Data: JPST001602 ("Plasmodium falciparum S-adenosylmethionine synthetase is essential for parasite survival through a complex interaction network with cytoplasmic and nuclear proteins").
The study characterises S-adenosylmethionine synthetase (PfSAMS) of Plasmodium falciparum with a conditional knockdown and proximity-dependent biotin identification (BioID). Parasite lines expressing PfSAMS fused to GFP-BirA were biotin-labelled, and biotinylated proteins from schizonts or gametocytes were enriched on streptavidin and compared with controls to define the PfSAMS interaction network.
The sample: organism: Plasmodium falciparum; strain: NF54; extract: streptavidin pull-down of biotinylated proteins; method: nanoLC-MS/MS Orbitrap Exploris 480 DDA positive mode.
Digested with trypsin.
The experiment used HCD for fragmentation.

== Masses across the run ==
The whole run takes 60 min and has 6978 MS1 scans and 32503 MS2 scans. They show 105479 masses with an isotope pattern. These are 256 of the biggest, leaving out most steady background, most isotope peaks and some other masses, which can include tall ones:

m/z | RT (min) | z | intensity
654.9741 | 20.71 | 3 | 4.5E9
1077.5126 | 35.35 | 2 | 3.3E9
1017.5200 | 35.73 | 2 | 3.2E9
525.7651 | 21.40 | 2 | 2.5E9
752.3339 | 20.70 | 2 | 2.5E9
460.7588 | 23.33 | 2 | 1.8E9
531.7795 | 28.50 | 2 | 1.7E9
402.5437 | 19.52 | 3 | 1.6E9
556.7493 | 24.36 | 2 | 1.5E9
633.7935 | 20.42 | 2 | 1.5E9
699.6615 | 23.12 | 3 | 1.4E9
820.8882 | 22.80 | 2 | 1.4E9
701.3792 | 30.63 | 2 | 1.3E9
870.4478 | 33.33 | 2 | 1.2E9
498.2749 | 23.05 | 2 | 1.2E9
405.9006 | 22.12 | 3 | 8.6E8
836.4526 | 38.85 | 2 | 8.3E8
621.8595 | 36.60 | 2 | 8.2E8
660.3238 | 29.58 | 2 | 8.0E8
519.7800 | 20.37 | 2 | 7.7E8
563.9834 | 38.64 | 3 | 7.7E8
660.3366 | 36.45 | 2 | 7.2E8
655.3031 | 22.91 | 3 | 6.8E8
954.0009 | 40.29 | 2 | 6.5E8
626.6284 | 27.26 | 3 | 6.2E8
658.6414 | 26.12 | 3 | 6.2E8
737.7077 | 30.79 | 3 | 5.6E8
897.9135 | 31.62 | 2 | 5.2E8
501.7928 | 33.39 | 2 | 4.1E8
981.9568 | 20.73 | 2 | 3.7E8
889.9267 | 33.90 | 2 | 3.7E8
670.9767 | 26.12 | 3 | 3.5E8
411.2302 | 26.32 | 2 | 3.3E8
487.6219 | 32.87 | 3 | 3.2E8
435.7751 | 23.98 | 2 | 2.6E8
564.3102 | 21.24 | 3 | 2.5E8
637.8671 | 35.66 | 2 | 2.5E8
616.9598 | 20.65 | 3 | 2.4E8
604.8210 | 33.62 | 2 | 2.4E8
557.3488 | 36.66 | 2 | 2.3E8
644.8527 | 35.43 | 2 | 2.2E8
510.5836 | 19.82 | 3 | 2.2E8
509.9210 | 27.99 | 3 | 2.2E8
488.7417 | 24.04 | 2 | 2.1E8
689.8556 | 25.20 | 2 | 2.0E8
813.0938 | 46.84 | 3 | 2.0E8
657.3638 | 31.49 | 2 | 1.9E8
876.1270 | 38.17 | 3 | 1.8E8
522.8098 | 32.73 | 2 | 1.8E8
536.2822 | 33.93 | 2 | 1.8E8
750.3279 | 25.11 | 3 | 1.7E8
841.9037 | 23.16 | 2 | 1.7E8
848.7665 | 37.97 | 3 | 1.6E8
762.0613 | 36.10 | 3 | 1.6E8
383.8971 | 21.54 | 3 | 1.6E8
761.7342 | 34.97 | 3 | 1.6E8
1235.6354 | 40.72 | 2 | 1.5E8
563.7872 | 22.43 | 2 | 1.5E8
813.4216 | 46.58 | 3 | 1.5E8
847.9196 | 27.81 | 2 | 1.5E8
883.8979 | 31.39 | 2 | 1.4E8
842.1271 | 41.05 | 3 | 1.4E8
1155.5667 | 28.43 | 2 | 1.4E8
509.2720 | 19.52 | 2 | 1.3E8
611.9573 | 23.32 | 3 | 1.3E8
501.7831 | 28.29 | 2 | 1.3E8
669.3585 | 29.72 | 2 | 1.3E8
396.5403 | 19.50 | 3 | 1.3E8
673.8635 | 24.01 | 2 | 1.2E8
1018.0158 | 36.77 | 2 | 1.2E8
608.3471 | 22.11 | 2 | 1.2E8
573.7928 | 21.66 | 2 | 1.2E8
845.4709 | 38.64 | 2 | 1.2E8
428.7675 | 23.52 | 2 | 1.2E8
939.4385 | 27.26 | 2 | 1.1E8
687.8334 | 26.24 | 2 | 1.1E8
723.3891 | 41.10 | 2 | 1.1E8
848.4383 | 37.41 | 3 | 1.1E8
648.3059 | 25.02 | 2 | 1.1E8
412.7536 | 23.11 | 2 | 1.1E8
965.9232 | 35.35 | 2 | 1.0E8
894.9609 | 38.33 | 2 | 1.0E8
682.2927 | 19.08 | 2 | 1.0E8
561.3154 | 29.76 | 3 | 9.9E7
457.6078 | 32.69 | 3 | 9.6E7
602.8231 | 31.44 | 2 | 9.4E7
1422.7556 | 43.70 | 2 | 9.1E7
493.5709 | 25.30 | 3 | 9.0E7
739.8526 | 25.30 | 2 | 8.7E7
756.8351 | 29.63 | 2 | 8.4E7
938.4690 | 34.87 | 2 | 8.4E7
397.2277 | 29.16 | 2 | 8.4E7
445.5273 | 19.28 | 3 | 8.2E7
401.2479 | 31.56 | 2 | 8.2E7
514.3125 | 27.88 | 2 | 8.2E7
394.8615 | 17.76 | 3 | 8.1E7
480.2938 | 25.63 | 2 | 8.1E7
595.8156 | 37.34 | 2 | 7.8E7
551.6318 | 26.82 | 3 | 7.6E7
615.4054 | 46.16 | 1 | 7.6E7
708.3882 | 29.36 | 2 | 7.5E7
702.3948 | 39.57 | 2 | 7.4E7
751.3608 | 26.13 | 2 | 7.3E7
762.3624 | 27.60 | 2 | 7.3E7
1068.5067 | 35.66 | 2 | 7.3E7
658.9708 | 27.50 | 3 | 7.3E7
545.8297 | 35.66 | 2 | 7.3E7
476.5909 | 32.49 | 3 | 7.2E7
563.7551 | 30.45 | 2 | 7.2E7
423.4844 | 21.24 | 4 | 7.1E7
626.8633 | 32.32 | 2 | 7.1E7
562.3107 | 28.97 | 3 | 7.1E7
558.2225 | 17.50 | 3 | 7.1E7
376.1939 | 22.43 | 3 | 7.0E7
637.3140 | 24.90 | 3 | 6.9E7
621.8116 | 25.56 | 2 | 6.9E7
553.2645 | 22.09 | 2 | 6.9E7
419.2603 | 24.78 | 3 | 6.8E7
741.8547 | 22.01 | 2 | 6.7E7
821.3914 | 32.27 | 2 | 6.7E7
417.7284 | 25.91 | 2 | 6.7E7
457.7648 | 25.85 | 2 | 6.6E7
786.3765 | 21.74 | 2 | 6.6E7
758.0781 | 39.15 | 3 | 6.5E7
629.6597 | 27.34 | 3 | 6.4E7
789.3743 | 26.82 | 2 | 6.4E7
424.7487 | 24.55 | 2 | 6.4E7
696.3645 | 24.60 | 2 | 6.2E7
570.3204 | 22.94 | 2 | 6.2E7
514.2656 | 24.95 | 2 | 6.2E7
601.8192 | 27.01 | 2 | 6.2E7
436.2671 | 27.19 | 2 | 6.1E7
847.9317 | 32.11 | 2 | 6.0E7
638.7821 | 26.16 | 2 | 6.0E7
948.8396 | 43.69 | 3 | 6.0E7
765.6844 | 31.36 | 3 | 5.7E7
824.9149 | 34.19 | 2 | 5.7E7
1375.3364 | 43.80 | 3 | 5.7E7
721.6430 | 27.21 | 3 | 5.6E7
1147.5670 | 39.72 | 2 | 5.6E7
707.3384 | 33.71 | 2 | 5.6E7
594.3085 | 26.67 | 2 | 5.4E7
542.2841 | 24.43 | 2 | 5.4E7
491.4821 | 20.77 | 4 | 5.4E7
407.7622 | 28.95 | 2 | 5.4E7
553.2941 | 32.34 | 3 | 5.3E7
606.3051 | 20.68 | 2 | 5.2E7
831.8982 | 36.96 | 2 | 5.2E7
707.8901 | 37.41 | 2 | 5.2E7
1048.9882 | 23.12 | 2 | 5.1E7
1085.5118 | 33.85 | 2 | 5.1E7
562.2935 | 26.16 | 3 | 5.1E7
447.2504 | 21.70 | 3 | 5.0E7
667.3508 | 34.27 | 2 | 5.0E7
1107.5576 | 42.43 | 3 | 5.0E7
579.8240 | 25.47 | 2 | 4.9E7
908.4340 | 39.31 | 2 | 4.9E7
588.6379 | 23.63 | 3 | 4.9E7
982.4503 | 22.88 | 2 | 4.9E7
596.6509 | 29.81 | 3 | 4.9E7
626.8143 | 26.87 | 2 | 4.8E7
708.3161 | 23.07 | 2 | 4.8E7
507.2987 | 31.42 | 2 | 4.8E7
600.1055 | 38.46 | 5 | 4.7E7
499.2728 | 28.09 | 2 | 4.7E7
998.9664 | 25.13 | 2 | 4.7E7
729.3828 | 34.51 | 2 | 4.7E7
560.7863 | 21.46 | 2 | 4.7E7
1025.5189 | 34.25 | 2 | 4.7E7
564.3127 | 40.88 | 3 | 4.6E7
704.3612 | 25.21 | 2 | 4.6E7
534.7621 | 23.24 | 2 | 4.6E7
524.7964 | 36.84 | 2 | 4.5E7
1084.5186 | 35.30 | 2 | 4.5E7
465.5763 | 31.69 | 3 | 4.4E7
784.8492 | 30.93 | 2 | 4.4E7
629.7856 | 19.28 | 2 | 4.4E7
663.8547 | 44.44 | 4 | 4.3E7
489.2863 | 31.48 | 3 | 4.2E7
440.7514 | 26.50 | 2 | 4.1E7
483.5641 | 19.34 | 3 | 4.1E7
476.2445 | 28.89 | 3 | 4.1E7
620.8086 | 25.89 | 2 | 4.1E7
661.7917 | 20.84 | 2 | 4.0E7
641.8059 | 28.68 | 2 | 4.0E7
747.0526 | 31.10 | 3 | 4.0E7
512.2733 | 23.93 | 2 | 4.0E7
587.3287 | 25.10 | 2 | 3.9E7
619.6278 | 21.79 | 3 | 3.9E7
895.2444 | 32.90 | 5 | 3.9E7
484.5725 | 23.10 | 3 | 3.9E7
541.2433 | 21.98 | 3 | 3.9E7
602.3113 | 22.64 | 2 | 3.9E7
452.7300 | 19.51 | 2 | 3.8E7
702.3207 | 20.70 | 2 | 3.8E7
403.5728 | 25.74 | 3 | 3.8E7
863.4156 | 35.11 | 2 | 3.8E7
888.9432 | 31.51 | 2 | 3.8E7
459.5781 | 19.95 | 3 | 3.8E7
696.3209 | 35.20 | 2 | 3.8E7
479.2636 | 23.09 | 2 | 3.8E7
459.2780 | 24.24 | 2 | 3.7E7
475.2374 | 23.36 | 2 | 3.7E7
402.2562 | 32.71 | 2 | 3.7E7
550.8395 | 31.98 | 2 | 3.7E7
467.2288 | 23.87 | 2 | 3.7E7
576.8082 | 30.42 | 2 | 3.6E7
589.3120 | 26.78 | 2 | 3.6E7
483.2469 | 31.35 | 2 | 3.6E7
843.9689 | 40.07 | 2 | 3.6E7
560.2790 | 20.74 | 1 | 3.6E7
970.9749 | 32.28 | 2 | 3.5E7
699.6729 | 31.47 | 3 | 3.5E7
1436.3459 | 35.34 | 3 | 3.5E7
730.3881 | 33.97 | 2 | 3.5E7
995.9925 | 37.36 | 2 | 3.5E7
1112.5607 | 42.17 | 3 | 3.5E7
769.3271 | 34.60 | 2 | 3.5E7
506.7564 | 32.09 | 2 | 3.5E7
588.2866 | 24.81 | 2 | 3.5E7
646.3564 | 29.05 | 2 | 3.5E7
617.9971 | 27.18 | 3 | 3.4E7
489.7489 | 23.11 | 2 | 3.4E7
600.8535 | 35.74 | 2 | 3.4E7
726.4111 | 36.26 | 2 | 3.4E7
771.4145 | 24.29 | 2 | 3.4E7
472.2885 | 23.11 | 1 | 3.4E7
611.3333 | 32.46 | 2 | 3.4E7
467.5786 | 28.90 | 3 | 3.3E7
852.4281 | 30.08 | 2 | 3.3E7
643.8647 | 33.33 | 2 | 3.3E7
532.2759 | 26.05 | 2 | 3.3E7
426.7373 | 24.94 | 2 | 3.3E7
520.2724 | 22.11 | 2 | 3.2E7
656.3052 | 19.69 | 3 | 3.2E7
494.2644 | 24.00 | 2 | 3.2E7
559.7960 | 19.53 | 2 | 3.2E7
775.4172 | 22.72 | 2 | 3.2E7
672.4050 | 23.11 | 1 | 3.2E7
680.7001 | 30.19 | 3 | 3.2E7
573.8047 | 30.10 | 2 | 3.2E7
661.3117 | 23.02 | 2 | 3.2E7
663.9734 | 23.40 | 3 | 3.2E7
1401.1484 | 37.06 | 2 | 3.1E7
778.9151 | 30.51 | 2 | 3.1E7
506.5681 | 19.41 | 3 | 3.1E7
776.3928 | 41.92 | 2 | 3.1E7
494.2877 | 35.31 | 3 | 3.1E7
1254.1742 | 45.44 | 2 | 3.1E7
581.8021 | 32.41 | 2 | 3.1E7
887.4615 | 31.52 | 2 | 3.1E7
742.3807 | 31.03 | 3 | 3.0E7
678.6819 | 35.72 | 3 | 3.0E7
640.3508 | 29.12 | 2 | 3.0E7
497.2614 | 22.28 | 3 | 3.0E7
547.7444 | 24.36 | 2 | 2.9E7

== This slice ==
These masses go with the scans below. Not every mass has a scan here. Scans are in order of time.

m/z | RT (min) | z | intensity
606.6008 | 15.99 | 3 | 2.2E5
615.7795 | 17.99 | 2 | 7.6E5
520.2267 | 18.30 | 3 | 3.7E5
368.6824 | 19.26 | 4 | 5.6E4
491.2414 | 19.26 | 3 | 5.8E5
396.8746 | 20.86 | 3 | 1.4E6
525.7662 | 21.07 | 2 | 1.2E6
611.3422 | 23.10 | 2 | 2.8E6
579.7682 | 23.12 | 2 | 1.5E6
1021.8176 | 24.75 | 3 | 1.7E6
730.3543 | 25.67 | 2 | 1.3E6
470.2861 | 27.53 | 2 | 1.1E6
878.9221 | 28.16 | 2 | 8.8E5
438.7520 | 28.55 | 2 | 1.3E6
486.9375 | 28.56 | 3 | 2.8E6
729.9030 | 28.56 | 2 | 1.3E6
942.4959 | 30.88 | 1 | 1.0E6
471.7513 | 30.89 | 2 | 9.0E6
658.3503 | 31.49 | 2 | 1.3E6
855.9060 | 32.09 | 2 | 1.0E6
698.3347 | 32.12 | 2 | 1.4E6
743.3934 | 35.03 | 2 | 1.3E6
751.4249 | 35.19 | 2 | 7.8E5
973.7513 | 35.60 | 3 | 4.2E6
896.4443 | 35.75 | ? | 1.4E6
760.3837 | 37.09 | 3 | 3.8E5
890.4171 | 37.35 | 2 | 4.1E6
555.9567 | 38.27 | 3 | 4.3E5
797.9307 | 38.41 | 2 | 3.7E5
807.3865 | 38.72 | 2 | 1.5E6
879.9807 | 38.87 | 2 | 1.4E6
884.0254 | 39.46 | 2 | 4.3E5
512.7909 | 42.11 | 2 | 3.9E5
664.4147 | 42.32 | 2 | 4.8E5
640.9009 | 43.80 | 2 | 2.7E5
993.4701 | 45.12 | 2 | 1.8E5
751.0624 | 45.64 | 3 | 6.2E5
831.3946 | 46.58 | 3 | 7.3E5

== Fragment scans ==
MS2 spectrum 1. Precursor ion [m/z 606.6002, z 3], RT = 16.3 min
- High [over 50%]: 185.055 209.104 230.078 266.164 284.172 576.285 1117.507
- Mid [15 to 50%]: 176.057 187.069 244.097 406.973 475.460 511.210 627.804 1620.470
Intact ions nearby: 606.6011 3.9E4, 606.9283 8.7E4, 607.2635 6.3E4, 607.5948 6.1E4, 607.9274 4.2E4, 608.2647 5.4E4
Top hit: DNNGYHANENIYEHK (confidence 90%)
Peak labels: internal HA at 209.104; b2 at 230.078; y2-H2O at 266.164; y2 at 284.172; y4 at 576.285; y10++ at 627.804; y9 at 1117.507

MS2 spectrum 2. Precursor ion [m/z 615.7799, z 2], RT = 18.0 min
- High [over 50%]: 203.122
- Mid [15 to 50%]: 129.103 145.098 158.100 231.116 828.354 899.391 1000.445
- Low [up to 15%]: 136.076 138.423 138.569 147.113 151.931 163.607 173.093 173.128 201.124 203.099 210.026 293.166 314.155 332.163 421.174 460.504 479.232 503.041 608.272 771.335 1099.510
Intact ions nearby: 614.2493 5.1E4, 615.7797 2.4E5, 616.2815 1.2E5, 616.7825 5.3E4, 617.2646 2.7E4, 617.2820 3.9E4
Top hit: MVTAGYEC(cam)TAK (confidence 99%)
Peak labels: y1-H2O at 129.103; Imm-Y at 136.076; internal TA-CO at 145.098; y1 at 147.113; internal TA at 173.093; y2-NH3 at 201.124; a2 at 203.122; b2 at 231.116; b3-H2O at 314.155; b3 at 332.163; internal AGYE at 421.174; y4 at 479.232; y5 at 608.272; y6 at 771.335; y7 at 828.354; y8 at 899.391; y9 at 1000.445; y10 at 1099.510

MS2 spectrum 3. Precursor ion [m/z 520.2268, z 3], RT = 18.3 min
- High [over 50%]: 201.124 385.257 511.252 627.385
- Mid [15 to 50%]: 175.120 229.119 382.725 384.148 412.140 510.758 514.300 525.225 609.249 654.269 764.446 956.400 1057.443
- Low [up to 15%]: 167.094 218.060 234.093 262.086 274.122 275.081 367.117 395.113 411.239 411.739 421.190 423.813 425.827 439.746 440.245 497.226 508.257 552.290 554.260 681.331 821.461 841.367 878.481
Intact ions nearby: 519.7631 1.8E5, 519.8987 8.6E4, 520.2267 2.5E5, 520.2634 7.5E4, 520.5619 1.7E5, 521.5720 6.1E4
Top hit: DIIC(cam)TN(deam)C(cam)EGHGGPK (confidence 99%)
Peak labels: a2 at 201.124; b2 at 229.119; y8++ at 421.190; y6 at 552.290; y11++ at 609.249; y7 at 681.331; y8 at 841.367; y9 at 956.400; y10 at 1057.443

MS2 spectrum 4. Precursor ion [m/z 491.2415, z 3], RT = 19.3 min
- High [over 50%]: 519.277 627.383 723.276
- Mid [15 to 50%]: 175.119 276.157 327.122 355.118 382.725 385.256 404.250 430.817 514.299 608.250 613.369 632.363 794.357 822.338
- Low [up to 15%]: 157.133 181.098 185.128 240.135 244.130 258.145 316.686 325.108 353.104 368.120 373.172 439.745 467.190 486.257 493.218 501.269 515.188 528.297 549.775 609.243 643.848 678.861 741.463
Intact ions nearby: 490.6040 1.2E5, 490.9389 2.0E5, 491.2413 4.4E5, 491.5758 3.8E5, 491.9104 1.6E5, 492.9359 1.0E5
Top hit: EPFHDDVIDKEK (confidence 90%)
Peak labels: internal DK at 244.130; y2-H2O at 258.145; y2 at 276.157; y5++ at 316.686; internal HDD at 368.120; internal DKE at 373.172; y3 at 404.250; internal HDDV at 467.190; internal IDKE at 486.257; b4-H2O at 493.218; y4-H2O at 501.269; internal FHDD at 515.188; y4 at 519.277; y9++ at 549.775; b5-H2O at 608.250; y5 at 632.363; b6-H2O at 723.276; b7-H2O at 822.338

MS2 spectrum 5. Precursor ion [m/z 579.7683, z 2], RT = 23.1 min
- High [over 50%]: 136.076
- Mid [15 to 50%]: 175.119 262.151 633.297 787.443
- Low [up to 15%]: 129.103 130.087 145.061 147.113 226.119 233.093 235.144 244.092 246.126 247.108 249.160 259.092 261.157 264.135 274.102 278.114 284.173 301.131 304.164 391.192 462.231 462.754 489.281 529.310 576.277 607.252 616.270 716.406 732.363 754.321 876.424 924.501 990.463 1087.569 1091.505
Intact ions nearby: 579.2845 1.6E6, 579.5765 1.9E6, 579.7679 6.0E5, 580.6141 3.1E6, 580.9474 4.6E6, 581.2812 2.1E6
Top hit: QYIFC(cam)ADNK (confidence 99%)
Peak labels: y1-H2O at 129.103; y1-NH3 at 130.087; Imm-Y at 136.076; y1 at 147.113; y2 at 261.157; a2 at 264.135; y5 at 607.252; y6 at 754.321
Looks chimeric with: SGEVYLTNSYDNIHK, charge 3, m/z 580.61; its peaks: b2 at 145.061; b3 at 274.102; y2 at 284.173; y7 at 876.424; y8 at 990.463; y9 at 1091.505

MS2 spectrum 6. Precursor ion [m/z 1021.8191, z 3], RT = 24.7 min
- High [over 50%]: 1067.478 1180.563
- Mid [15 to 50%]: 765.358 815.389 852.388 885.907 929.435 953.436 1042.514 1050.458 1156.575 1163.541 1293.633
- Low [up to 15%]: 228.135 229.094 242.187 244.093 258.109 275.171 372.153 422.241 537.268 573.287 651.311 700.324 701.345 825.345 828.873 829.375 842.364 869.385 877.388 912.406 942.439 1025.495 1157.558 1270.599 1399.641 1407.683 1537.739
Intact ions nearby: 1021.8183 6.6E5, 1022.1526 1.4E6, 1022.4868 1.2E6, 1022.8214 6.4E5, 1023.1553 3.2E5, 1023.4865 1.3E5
Top hit: LKSEDQNNINNEQENILNTSNNDFQK (confidence 99%)
Peak labels: internal NI at 228.135; internal NN at 229.094; b2 at 242.187; internal DQ at 244.093; internal EQ at 258.109; y2 at 275.171; internal NEQ at 372.153; y3 at 422.241; y4 at 537.268; b5 at 573.287; y5 at 651.311; b12++ at 700.324; b6 at 701.345; y6 at 765.358; b7 at 815.389; b14++ at 828.873; b14++ 13C at 829.375; y7 at 852.388; b15-NH3++ at 877.388; b15++ at 885.907; b8-NH3 at 912.406; b8 at 929.435; b16++ at 942.439; y8 at 953.436; b9-NH3 at 1025.495; b9 at 1042.514; y9-NH3 at 1050.458; y9 at 1067.478; b10 at 1156.575; y10-NH3 at 1163.541; y10 at 1180.563; b11 at 1270.599; y11 at 1293.633; b12 at 1399.641; y12 at 1407.683

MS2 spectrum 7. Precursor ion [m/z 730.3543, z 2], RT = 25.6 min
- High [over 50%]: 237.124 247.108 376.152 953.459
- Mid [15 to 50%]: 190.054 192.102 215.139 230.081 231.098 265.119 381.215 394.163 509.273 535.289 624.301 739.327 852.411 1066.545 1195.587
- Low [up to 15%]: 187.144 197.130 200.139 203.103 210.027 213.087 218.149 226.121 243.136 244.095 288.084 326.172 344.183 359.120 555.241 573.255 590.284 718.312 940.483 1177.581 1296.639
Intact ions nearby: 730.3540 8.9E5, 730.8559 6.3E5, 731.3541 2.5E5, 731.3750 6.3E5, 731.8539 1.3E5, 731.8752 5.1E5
Top hit: YTEITIDDGAYAK (confidence 99%)
Peak labels: internal IT-CO at 187.144; internal IT-H2O at 197.130; y2-H2O at 200.139; internal TE-CO at 203.103; internal TE-H2O at 213.087; internal IT at 215.139; y2 at 218.149; internal TE at 231.098; a2 at 237.124; internal EI at 243.136; internal DGA at 244.095; b2-H2O at 247.108; b2 at 265.119; internal DDG at 288.084; internal TEI-H2O at 326.172; internal TEI at 344.183; internal DDGA at 359.120; b3-H2O at 376.152; y3 at 381.215; b3 at 394.163; y5 at 509.273; b5-H2O at 590.284; y6 at 624.301; y7 at 739.327; y8 at 852.411; y9 at 953.459; y10 at 1066.545; y11-H2O at 1177.581; y11 at 1195.587; y12 at 1296.639

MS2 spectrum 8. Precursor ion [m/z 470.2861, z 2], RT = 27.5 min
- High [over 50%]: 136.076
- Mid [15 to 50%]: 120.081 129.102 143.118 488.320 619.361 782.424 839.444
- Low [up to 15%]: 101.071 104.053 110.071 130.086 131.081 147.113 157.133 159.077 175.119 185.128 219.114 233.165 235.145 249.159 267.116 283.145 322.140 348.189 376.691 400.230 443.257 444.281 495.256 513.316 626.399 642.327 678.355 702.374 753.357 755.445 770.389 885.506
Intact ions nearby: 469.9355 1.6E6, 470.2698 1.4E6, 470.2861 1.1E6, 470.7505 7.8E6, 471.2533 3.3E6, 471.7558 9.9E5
Top hit: ALEILPQR (confidence 90%)
Peak labels: Imm-Q at 101.071; a2 at 157.133; y1 at 175.119; b2 at 185.128; y3 at 400.230; y4 at 513.316; y5 at 626.399; y6 at 755.445

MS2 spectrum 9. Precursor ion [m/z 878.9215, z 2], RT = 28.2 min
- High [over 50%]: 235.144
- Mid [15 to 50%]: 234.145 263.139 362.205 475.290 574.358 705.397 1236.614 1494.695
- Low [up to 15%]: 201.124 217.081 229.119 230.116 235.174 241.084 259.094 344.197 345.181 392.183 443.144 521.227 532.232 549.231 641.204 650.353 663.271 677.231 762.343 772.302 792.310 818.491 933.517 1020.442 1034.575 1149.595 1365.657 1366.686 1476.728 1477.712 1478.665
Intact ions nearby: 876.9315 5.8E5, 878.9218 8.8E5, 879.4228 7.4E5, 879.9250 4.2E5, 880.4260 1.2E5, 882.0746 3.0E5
Top hit: YVEESDTDIMVIQSK (confidence 99%)
Peak labels: internal VE-CO at 201.124; internal ES at 217.081; internal VE at 229.119; y2 at 234.145; a2 at 235.144; internal EE-H2O at 241.084; internal EE at 259.094; b2 at 263.139; y3-H2O at 344.197; y3-NH3 at 345.181; y3 at 362.205; b3 at 392.183; y4 at 475.290; b4 at 521.227; y5 at 574.358; y6 at 705.397; y7 at 818.491; y8 at 933.517; y9 at 1034.575; y10 at 1149.595; y11 at 1236.614; y12 at 1365.657; y13 at 1494.695

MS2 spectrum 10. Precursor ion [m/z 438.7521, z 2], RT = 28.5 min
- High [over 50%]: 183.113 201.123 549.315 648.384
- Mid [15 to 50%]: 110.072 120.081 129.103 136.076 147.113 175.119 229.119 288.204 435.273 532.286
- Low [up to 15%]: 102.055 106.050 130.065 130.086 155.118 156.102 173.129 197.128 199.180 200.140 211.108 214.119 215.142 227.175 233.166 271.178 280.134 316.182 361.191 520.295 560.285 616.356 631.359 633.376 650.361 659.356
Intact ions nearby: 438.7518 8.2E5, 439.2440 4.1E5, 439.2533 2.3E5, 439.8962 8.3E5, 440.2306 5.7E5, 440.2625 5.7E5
Top hit: EVVNFLR (confidence 99%)
Peak labels: a1 at 102.055; Imm-F at 120.081; y1 at 175.119; a2 at 201.123; b2-H2O at 211.108; internal VN at 214.119; b2 at 229.119; y2-NH3 at 271.178; y2 at 288.204; y5-NH3++ at 316.182; y3 at 435.273; y4-NH3 at 532.286; y4 at 549.315; y5-NH3 at 631.359; y5 at 648.384

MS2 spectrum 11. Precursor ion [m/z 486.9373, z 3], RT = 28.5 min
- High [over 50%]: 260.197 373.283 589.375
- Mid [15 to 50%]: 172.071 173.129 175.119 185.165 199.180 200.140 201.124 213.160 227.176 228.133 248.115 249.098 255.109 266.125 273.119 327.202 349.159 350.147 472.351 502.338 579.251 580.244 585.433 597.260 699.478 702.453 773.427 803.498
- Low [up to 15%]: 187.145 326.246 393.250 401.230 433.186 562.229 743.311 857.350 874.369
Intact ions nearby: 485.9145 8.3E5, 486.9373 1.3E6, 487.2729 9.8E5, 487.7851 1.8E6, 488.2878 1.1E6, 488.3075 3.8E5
Top hit: QHTTEYNLVLIK (confidence 99%)
Peak labels: internal LV-CO at 185.165; y3++ at 187.145; internal LI-CO at 199.180; internal NL-CO at 200.140; internal LV at 213.160; internal LI at 227.176; internal NL at 228.133; b2-H2O at 248.115; b2-NH3 at 249.098; y2 at 260.197; b2 at 266.125; internal LVL at 326.246; internal NLV at 327.202; b3-H2O at 349.159; b3-NH3 at 350.147; y3 at 373.283; y4 at 472.351; b5-H2O at 579.251; b5-NH3 at 580.244; y5 at 585.433; b5 at 597.260; y6 at 699.478; b7-NH3 at 857.350; b7 at 874.369

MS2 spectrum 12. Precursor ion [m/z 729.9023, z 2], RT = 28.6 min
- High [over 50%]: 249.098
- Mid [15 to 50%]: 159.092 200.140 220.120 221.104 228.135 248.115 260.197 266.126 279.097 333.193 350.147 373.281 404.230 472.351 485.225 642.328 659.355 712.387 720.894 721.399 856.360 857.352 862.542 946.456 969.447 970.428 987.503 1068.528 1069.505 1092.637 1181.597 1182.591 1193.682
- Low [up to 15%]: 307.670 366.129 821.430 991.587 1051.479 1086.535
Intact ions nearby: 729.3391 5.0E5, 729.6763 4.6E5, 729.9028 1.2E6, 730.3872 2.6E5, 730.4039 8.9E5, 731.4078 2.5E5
Same neutral mass as scan 11, in a different charge state and at about the same time. The peaks in common include that scan's b2, y2, y3 and y4.
Top hit: QHTTEYNLVLIK (confidence 99%)
Peak labels: internal NL-CO at 200.140; internal NL at 228.135; b2-H2O at 248.115; b2-NH3 at 249.098; y2 at 260.197; b2 at 266.126; b3-NH3 at 350.147; y3 at 373.281; y4 at 472.351; b8-H2O++ at 485.225; p-H2O++ at 720.894; p-H2O++ 13C at 721.399; b7-H2O at 856.360; b7-NH3 at 857.352; y7 at 862.542; b8-H2O at 969.447; b8-NH3 at 970.428; y8 at 991.587; b9-NH3 at 1069.505; b9 at 1086.535; y9 at 1092.637; b10-H2O at 1181.597; b10-NH3 at 1182.591; y10 at 1193.682

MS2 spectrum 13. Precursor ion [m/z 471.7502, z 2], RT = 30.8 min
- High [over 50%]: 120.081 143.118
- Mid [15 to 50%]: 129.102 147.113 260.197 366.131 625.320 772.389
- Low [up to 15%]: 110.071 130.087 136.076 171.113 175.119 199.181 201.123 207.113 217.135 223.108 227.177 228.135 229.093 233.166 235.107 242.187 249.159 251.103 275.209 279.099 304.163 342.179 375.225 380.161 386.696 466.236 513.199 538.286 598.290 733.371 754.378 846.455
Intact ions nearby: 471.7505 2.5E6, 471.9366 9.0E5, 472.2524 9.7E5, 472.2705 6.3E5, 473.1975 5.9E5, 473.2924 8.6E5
Top hit: GLFSYDLK (confidence 99%)
Peak labels: Imm-F at 120.081; y1-H2O at 129.102; y1-NH3 at 130.087; Imm-Y at 136.076; a2 at 143.118; y1 at 147.113; b2 at 171.113; internal FS-CO at 207.113; internal SY-CO at 223.108; internal FS at 235.107; y2-H2O at 242.187; internal SY at 251.103; y2 at 260.197; internal YD at 279.099; internal SYD at 366.131; y3 at 375.225; y6++ at 386.696; internal FSYD at 513.199; y4 at 538.286; y5 at 625.320; y6-H2O at 754.378; y6 at 772.389

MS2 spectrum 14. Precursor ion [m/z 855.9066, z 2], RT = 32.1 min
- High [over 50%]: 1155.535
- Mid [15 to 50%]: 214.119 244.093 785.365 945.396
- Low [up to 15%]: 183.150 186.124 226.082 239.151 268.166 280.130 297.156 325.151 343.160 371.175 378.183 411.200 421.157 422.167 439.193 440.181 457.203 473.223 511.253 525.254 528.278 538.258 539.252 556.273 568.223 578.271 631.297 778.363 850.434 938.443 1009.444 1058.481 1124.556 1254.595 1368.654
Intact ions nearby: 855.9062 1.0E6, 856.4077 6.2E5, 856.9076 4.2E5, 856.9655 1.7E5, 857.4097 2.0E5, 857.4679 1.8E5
Top hit: ENVNVPIC(cam)PYFC(cam)AK (confidence 99%)
Peak labels: internal NV-CO at 186.124; internal NV at 214.119; b2-H2O at 226.082; b2 at 244.093; b3-H2O at 325.151; b3 at 343.160; internal PIC(cam) at 371.175; y3 at 378.183; internal C(cam)PY at 421.157; b4-H2O at 439.193; b4-NH3 at 440.181; b4 at 457.203; y4 at 525.254; a5 at 528.278; b5-H2O at 538.258; b5-NH3 at 539.252; b5 at 556.273; internal C(cam)PYF at 568.223; y9++ at 578.271; internal PIC(cam)PYF at 778.363; y6 at 785.365; y7 at 945.396; y8 at 1058.481; y9 at 1155.535; y10 at 1254.595; y11 at 1368.654

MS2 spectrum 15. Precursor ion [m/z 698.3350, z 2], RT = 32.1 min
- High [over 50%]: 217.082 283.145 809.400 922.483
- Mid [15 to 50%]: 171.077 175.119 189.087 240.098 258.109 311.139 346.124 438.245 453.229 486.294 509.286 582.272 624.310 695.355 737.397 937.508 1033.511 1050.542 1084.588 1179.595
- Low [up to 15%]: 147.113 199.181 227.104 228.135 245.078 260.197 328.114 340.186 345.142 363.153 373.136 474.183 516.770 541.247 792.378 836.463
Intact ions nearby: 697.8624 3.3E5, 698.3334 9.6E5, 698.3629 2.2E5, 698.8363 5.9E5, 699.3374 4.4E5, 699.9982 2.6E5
Top hit: TDEQLNLEFMR (confidence 99%)
Peak labels: y1 at 175.119; a2 at 189.087; b2 at 217.082; internal LN at 228.135; internal EQ-H2O at 240.098; internal DE at 245.078; internal EQ at 258.109; b3-H2O at 328.114; b3 at 346.124; internal DEQ at 373.136; y3 at 453.229; b4 at 474.183; y8-H2O++ at 516.770; y4 at 582.272; y5 at 695.355; y6-NH3 at 792.378; y6 at 809.400; y7 at 922.483; y8-NH3 at 1033.511; y8 at 1050.542; y9 at 1179.595
Looks chimeric with: YFFTVIDAPGHK, charge 2, m/z 697.86; its peaks: y1 at 147.113; b2 at 311.139; y4 at 438.245; y5 at 509.286; y6 at 624.310; y7 at 737.397; y8 at 836.463; y9 at 937.508; y10 at 1084.588

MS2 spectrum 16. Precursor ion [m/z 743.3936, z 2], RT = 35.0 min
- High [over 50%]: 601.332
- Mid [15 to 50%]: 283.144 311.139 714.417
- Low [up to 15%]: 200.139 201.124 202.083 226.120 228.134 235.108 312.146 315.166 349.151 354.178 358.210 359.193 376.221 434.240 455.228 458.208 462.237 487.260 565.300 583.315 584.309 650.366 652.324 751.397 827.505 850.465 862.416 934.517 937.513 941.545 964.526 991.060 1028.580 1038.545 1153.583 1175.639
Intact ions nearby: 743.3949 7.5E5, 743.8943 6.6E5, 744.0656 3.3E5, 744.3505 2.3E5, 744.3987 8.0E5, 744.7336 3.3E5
Top hit: YFFSNIIPQQTK (confidence 99%)
Peak labels: internal NI-CO at 200.139; internal SN at 202.083; internal PQ at 226.120; internal NI at 228.134; internal FS at 235.108; a2 at 283.144; b2 at 311.139; internal SNI at 315.166; internal FSN at 349.151; internal PQQ at 354.178; y3-H2O at 358.210; y3-NH3 at 359.193; y3 at 376.221; internal PQQT at 455.228; b3 at 458.208; internal FSNI at 462.237; y4-NH3 at 487.260; y5-H2O at 583.315; y5-NH3 at 584.309; y5 at 601.332; y6 at 714.417; y7 at 827.505; y8 at 941.545; y9 at 1028.580; y10 at 1175.639
Looks chimeric with: ISHAGLALSNLDTSVVSPFSSK, charge 3, m/z 744.06; its peaks: b2 at 201.124; y5 at 565.300; b7 at 650.366; y7 at 751.397; y8 at 850.465; b10 at 964.526; y10 at 1038.545; y11 at 1153.583

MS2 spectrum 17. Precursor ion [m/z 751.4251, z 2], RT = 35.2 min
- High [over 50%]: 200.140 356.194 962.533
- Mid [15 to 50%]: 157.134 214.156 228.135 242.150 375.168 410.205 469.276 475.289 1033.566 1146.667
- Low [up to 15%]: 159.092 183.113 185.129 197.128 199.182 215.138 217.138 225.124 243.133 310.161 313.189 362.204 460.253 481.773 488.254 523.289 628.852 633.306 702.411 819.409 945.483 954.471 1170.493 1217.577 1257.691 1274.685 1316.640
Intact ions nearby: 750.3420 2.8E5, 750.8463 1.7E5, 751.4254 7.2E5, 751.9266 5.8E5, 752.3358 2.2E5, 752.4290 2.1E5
Top hit: NIQLAPYNILNTK (confidence 99%)
Peak labels: internal LA-CO at 157.134; internal LA at 185.129; a2 at 200.140; internal IQ-CO at 214.156; b2 at 228.135; internal IQ at 242.150; internal QLA at 313.189; b3 at 356.194; y3 at 362.204; internal PYN at 375.168; b4 at 469.276; y4 at 475.289; y8++ at 481.773; internal PYNI at 488.254; b5-NH3 at 523.289; y11-H2O++ at 628.852; y6 at 702.411; y8 at 962.533; y9 at 1033.566; y10 at 1146.667; y11-NH3 at 1257.691

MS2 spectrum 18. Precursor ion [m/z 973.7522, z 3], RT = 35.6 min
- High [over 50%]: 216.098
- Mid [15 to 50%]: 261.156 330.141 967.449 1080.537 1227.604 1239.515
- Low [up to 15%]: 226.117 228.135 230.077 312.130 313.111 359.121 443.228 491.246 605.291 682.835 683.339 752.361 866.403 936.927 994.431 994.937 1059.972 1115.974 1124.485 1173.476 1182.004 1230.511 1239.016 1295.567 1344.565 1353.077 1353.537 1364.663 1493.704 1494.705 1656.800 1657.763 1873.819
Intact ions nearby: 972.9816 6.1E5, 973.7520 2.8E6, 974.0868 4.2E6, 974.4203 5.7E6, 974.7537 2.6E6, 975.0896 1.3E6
Top hit: NTNLNDEMDSEYEHFLTNFNTENK (confidence 99%)
Peak labels: b2 at 216.098; internal NL at 228.135; internal ND at 230.077; y2 at 261.156; b3-H2O at 312.130; b3-NH3 at 313.111; b3 at 330.141; internal NDE at 359.121; b4 at 443.228; y4 at 491.246; y5 at 605.291; y11++ at 682.835; y11++ 13C at 683.339; y6 at 752.361; y7 at 866.403; y15++ at 936.927; y8 at 967.449; y16++ at 994.431; y16++ 13C at 994.937; y9 at 1080.537; y18-NH3++ at 1115.974; y18++ at 1124.485; y19-NH3++ at 1173.476; y19++ at 1182.004; y10 at 1227.604; y20-NH3++ at 1230.511; y20++ at 1239.016; y20++ 13C at 1239.515; y21++ at 1295.567; y11 at 1364.663; y12 at 1493.704; y12 13C at 1494.705

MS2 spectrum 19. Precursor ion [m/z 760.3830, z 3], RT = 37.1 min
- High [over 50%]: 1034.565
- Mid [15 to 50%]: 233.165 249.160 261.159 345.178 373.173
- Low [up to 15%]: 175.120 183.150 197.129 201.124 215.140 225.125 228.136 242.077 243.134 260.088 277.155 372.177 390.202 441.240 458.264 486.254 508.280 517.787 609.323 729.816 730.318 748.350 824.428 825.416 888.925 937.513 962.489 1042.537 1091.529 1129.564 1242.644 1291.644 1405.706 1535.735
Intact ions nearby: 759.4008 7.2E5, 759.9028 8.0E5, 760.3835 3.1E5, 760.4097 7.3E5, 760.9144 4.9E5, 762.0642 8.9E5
Top hit: FLEIEIENSIETLDEDKNK (confidence 90%)
Peak labels: a2 at 233.165; b2 at 261.159; b3 at 390.202; y6 at 748.350; y15++ at 888.925; y8 at 962.489; y9 at 1091.529; y11 at 1291.644; y12 at 1405.706

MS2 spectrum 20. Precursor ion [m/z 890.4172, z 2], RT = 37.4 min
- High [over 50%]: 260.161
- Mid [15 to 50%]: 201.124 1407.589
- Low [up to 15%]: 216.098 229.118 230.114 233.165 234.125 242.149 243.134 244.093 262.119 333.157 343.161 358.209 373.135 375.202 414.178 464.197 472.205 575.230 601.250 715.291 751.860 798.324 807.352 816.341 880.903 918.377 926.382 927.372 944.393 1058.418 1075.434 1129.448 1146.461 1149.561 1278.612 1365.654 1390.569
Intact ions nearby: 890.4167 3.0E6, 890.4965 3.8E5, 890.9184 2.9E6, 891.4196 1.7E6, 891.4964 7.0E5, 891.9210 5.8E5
Top hit: DLNEENTQMANFILQ (confidence 99%)
Peak labels: a2 at 201.124; internal NT at 216.098; b2 at 229.118; internal TQ at 230.114; internal NF-CO at 234.125; y2-H2O at 242.149; y2-NH3 at 243.134; internal NE at 244.093; y2 at 260.161; internal NF at 262.119; internal ANF at 333.157; b3 at 343.161; internal NEE at 373.135; internal NFI at 375.202; internal MANF at 464.197; b4 at 472.205; b5 at 601.250; b6 at 715.291; b7-H2O at 798.324; b7 at 816.341; b8-H2O at 926.382; b8-NH3 at 927.372; b8 at 944.393; b9-NH3 at 1058.418; b9 at 1075.434; b10-NH3 at 1129.448; b10 at 1146.461; b12-NH3 at 1390.569; b12 at 1407.589

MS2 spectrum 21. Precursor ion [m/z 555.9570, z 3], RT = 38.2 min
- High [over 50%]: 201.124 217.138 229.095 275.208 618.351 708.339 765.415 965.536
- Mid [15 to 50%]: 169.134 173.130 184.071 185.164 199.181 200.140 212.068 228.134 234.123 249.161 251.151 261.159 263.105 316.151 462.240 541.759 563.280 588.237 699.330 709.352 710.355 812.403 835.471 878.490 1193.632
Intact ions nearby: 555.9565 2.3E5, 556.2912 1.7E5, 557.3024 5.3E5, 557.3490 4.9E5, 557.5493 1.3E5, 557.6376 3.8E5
Top hit: NNLMDISIFDLDKK (confidence 99%)
Peak labels: b2-NH3 at 212.068; b2 at 229.095; y2 at 275.208; internal DIS at 316.151; b5 at 588.237; y5 at 618.351; y6 at 765.415; y7 at 878.490; y8 at 965.536; y10 at 1193.632

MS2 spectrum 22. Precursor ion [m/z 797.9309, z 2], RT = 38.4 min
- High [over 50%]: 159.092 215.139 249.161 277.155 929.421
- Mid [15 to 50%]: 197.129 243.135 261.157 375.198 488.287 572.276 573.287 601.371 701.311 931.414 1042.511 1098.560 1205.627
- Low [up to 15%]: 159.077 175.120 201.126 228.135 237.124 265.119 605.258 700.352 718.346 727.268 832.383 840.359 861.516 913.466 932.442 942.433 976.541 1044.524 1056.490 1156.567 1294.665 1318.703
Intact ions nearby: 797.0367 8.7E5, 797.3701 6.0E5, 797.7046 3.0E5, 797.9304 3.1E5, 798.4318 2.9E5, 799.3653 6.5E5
Top hit: LYINDDFLLINNK (confidence 99%)
Peak labels: a2 at 249.161; y2 at 261.157; b2 at 277.155; y3 at 375.198; y4 at 488.287; y5 at 601.371; y7 at 861.516; y8 at 976.541; y10 at 1205.627; y11 at 1318.703

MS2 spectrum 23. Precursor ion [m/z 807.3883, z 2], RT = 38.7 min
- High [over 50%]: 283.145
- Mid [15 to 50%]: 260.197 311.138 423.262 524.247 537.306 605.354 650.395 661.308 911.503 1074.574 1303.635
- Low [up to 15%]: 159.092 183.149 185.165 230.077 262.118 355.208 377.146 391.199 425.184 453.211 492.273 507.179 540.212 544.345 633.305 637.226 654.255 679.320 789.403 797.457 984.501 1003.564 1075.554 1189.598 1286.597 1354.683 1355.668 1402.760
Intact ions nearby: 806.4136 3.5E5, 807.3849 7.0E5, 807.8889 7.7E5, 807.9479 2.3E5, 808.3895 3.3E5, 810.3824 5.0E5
Top hit: YFNDYNFINYLK (confidence 99%)
Peak labels: internal ND at 230.077; y2 at 260.197; internal FN at 262.118; a2 at 283.145; b2 at 311.138; internal FND at 377.146; internal INY at 391.199; y3 at 423.262; b3 at 425.184; y4 at 537.306; b4 at 540.212; y5 at 650.395; y6 at 797.457; y7 at 911.503; y8 at 1074.574; y9 at 1189.598; y10-NH3 at 1286.597; y10 at 1303.635

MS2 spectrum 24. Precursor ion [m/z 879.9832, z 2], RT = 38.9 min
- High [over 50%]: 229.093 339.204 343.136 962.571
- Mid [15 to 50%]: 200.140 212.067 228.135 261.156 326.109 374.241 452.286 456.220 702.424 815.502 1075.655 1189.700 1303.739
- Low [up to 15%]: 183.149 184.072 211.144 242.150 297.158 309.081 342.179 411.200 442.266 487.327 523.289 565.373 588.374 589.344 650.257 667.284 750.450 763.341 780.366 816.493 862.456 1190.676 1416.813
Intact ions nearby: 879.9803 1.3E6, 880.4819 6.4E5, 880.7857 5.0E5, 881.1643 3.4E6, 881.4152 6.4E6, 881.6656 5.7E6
Top hit: NNNINNIFINTLINK (confidence 99%)
Peak labels: internal NI-CO at 200.140; b2-NH3 at 212.067; internal NI at 228.135; b2 at 229.093; y2 at 261.156; b3-NH3 at 326.109; internal NNI at 342.179; b3 at 343.136; y3 at 374.241; internal INTL at 442.266; b4 at 456.220; y4 at 487.327; y5 at 588.374; b6-NH3 at 667.284; y6 at 702.424; b7-NH3 at 780.366; y7 at 815.502; y8 at 962.571; y9 at 1075.655; y10 at 1189.700; y11 at 1303.739; y12 at 1416.813

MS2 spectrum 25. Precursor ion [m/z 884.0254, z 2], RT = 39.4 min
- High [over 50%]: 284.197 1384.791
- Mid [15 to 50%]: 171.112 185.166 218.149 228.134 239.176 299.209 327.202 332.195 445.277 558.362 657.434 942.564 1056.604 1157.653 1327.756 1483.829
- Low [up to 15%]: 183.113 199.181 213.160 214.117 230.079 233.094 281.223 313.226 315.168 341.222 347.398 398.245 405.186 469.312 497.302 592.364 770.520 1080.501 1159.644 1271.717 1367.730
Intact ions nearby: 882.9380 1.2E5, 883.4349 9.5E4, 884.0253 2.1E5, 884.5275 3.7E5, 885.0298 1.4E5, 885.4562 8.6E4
Top hit: GIIVGGLTNGDIVLLNAK (confidence 99%)
Peak labels: b2 at 171.112; internal IV-CO at 185.166; internal IV at 213.160; internal VGG at 214.117; y2 at 218.149; internal LN at 228.134; b3 at 284.197; y3-NH3 at 315.168; internal IVGG at 327.202; y3 at 332.195; y4 at 445.277; a6 at 469.312; b6 at 497.302; y5 at 558.362; y6 at 657.434; y7 at 770.520; y9 at 942.564; y10 at 1056.604; y11 at 1157.653; y13 at 1327.756; y14-NH3 at 1367.730; y14 at 1384.791; y15 at 1483.829

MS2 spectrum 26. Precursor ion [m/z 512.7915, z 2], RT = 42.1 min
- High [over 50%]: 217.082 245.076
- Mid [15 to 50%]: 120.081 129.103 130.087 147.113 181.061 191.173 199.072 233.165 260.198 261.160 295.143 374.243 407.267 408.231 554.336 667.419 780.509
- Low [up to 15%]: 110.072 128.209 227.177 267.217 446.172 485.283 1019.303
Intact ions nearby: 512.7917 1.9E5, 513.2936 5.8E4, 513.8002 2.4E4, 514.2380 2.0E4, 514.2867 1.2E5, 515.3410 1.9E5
Top hit: DELLFFLK (confidence 99%)
Peak labels: Imm-F at 120.081; y1-H2O at 129.103; y1-NH3 at 130.087; y1 at 147.113; a2 at 217.082; internal LL at 227.177; internal LF-CO at 233.165; b2 at 245.076; y2 at 260.198; internal LF at 261.160; internal FF at 295.143; internal LLF at 374.243; y3 at 407.267; internal LFF at 408.231; y4 at 554.336; y5 at 667.419; y6 at 780.509

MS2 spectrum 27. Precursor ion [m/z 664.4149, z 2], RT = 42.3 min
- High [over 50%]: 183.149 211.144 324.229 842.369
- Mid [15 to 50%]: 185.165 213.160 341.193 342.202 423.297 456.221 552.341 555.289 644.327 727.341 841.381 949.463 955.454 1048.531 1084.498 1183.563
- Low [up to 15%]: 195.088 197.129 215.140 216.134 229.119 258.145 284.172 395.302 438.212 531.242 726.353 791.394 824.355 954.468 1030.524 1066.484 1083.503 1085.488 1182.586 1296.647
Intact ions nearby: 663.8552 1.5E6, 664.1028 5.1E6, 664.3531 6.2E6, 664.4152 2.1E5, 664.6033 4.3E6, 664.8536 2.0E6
Top hit: not identified

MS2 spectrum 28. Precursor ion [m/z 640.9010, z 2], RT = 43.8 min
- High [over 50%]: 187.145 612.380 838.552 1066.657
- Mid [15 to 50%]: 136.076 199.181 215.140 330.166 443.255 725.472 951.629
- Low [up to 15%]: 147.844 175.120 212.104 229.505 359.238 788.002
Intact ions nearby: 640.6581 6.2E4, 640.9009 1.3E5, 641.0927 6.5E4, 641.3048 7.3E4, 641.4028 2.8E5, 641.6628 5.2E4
Top hit: TIDILLPNILR (confidence 99%)
Peak labels: y1 at 175.120; a2 at 187.145; internal PN at 212.104; b2 at 215.140; b3 at 330.166; b4 at 443.255; y5 at 612.380; y6 at 725.472; y7 at 838.552; y8 at 951.629; y9 at 1066.657

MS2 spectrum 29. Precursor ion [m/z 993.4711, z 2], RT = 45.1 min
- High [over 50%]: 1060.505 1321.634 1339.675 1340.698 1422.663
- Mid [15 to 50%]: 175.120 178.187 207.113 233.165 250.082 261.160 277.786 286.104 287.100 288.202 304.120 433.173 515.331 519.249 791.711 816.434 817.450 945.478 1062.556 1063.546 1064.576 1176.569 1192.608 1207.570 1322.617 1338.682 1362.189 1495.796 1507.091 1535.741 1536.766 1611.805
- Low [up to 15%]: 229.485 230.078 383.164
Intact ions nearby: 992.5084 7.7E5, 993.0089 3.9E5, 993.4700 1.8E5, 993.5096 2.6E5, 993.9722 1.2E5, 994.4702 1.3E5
Top hit: ESSFLTNFDEWDNLLR (confidence 99%)
Peak labels: y1 at 175.120; internal DN at 230.078; internal FL-CO at 233.165; internal FL at 261.160; b3-H2O at 286.104; y2 at 288.202; b4-H2O at 433.173; y4 at 515.331; y6 at 816.434; y7 at 945.478; y8 at 1060.505; y9 at 1207.570; y10 at 1321.634; y11 at 1422.663; y12 at 1535.741

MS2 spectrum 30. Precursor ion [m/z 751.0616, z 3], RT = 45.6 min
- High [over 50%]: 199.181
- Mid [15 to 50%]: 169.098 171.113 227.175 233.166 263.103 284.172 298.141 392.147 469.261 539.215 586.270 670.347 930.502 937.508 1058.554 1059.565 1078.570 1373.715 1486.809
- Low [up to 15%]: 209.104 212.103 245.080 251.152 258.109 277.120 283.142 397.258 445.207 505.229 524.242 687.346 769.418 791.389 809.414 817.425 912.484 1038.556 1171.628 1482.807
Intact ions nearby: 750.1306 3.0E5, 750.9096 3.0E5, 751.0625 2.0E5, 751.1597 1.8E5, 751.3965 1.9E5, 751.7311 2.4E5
Top hit: ILFDEFIDSLQEQYLIHK (confidence 99%)
Peak labels: a2 at 199.181; b2 at 227.175; y2 at 284.172; internal FDE at 392.147; y3 at 397.258; internal LFDE at 505.229; internal FDEF at 539.215; y11++ at 687.346; y13++ at 817.425; y7-H2O at 912.484; y7 at 930.502; y8 at 1058.554; y8 13C at 1059.565; y9 at 1171.628; y11 at 1373.715; y12 at 1486.809

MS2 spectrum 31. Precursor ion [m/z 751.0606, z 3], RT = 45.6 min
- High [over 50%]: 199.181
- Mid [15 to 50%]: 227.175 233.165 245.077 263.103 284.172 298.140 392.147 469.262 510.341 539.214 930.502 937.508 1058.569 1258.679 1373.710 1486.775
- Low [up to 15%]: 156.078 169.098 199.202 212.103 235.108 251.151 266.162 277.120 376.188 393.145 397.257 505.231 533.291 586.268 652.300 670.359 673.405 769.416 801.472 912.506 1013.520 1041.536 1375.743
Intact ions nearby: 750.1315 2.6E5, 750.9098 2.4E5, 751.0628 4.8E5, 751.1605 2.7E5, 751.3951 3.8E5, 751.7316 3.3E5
The same precursor as scan 30 and at about the same time. Shared peaks include that scan's b2, y2, y3, y7, y8 and y11.
Top hit: ILFDEFIDSLQEQYLIHK (confidence 99%)
Peak labels: a2 at 199.181; b2 at 227.175; internal FD-CO at 235.108; internal DE at 245.077; internal IH at 251.151; internal FD at 263.103; y2-H2O at 266.162; internal EF at 277.120; y2 at 284.172; internal LFD at 376.188; internal FDE at 392.147; y3 at 397.257; internal LFDE at 505.231; y4 at 510.341; internal FDEF at 539.214; y5 at 673.405; y6 at 801.472; y7-H2O at 912.506; y7 at 930.502; y8-NH3 at 1041.536; y8 at 1058.569; y10 at 1258.679; y11 at 1373.710; y12 at 1486.775

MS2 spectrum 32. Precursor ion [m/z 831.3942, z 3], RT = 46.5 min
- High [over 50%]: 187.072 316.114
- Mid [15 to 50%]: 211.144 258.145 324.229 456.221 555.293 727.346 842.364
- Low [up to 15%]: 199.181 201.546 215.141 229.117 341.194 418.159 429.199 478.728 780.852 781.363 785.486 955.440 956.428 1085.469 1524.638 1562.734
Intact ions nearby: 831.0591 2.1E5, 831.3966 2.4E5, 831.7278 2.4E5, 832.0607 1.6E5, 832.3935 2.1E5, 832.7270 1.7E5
Top hit: unknown

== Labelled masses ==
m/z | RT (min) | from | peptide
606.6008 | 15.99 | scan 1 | DNNGYHANENIYEHK
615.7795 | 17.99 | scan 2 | MVTAGYEC(cam)TAK
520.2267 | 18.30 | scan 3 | DIIC(cam)TN(deam)C(cam)EGHGGPK
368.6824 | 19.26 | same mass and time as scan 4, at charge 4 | EPFHDDVIDKEK
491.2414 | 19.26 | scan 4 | EPFHDDVIDKEK
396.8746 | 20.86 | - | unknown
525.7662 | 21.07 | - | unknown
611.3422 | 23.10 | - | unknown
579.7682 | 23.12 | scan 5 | QYIFC(cam)ADNK
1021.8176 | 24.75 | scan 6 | LKSEDQNNINNEQENILNTSNNDFQK
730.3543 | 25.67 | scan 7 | YTEITIDDGAYAK
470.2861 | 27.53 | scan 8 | ALEILPQR
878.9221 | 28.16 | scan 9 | YVEESDTDIMVIQSK
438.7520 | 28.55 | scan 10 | EVVNFLR
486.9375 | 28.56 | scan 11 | QHTTEYNLVLIK
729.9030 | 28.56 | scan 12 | QHTTEYNLVLIK
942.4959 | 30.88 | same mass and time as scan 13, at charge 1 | GLFSYDLK
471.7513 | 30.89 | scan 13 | GLFSYDLK
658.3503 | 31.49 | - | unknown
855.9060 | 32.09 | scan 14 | ENVNVPIC(cam)PYFC(cam)AK
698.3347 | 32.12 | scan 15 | TDEQLNLEFMR
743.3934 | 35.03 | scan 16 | YFFSNIIPQQTK
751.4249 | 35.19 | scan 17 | NIQLAPYNILNTK
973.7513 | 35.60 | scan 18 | NTNLNDEMDSEYEHFLTNFNTENK
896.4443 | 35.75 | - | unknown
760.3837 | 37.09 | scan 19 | FLEIEIENSIETLDEDKNK
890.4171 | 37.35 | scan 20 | DLNEENTQMANFILQ
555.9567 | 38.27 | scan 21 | NNLMDISIFDLDKK
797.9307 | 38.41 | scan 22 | LYINDDFLLINNK
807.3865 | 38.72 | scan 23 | YFNDYNFINYLK
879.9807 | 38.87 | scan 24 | NNNINNIFINTLINK
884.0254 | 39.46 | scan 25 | GIIVGGLTNGDIVLLNAK
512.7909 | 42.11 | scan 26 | DELLFFLK
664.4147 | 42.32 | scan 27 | unknown
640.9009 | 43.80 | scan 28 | TIDILLPNILR
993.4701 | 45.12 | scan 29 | ESSFLTNFDEWDNLLR
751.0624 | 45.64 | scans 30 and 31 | ILFDEFIDSLQEQYLIHK
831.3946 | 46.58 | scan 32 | unknown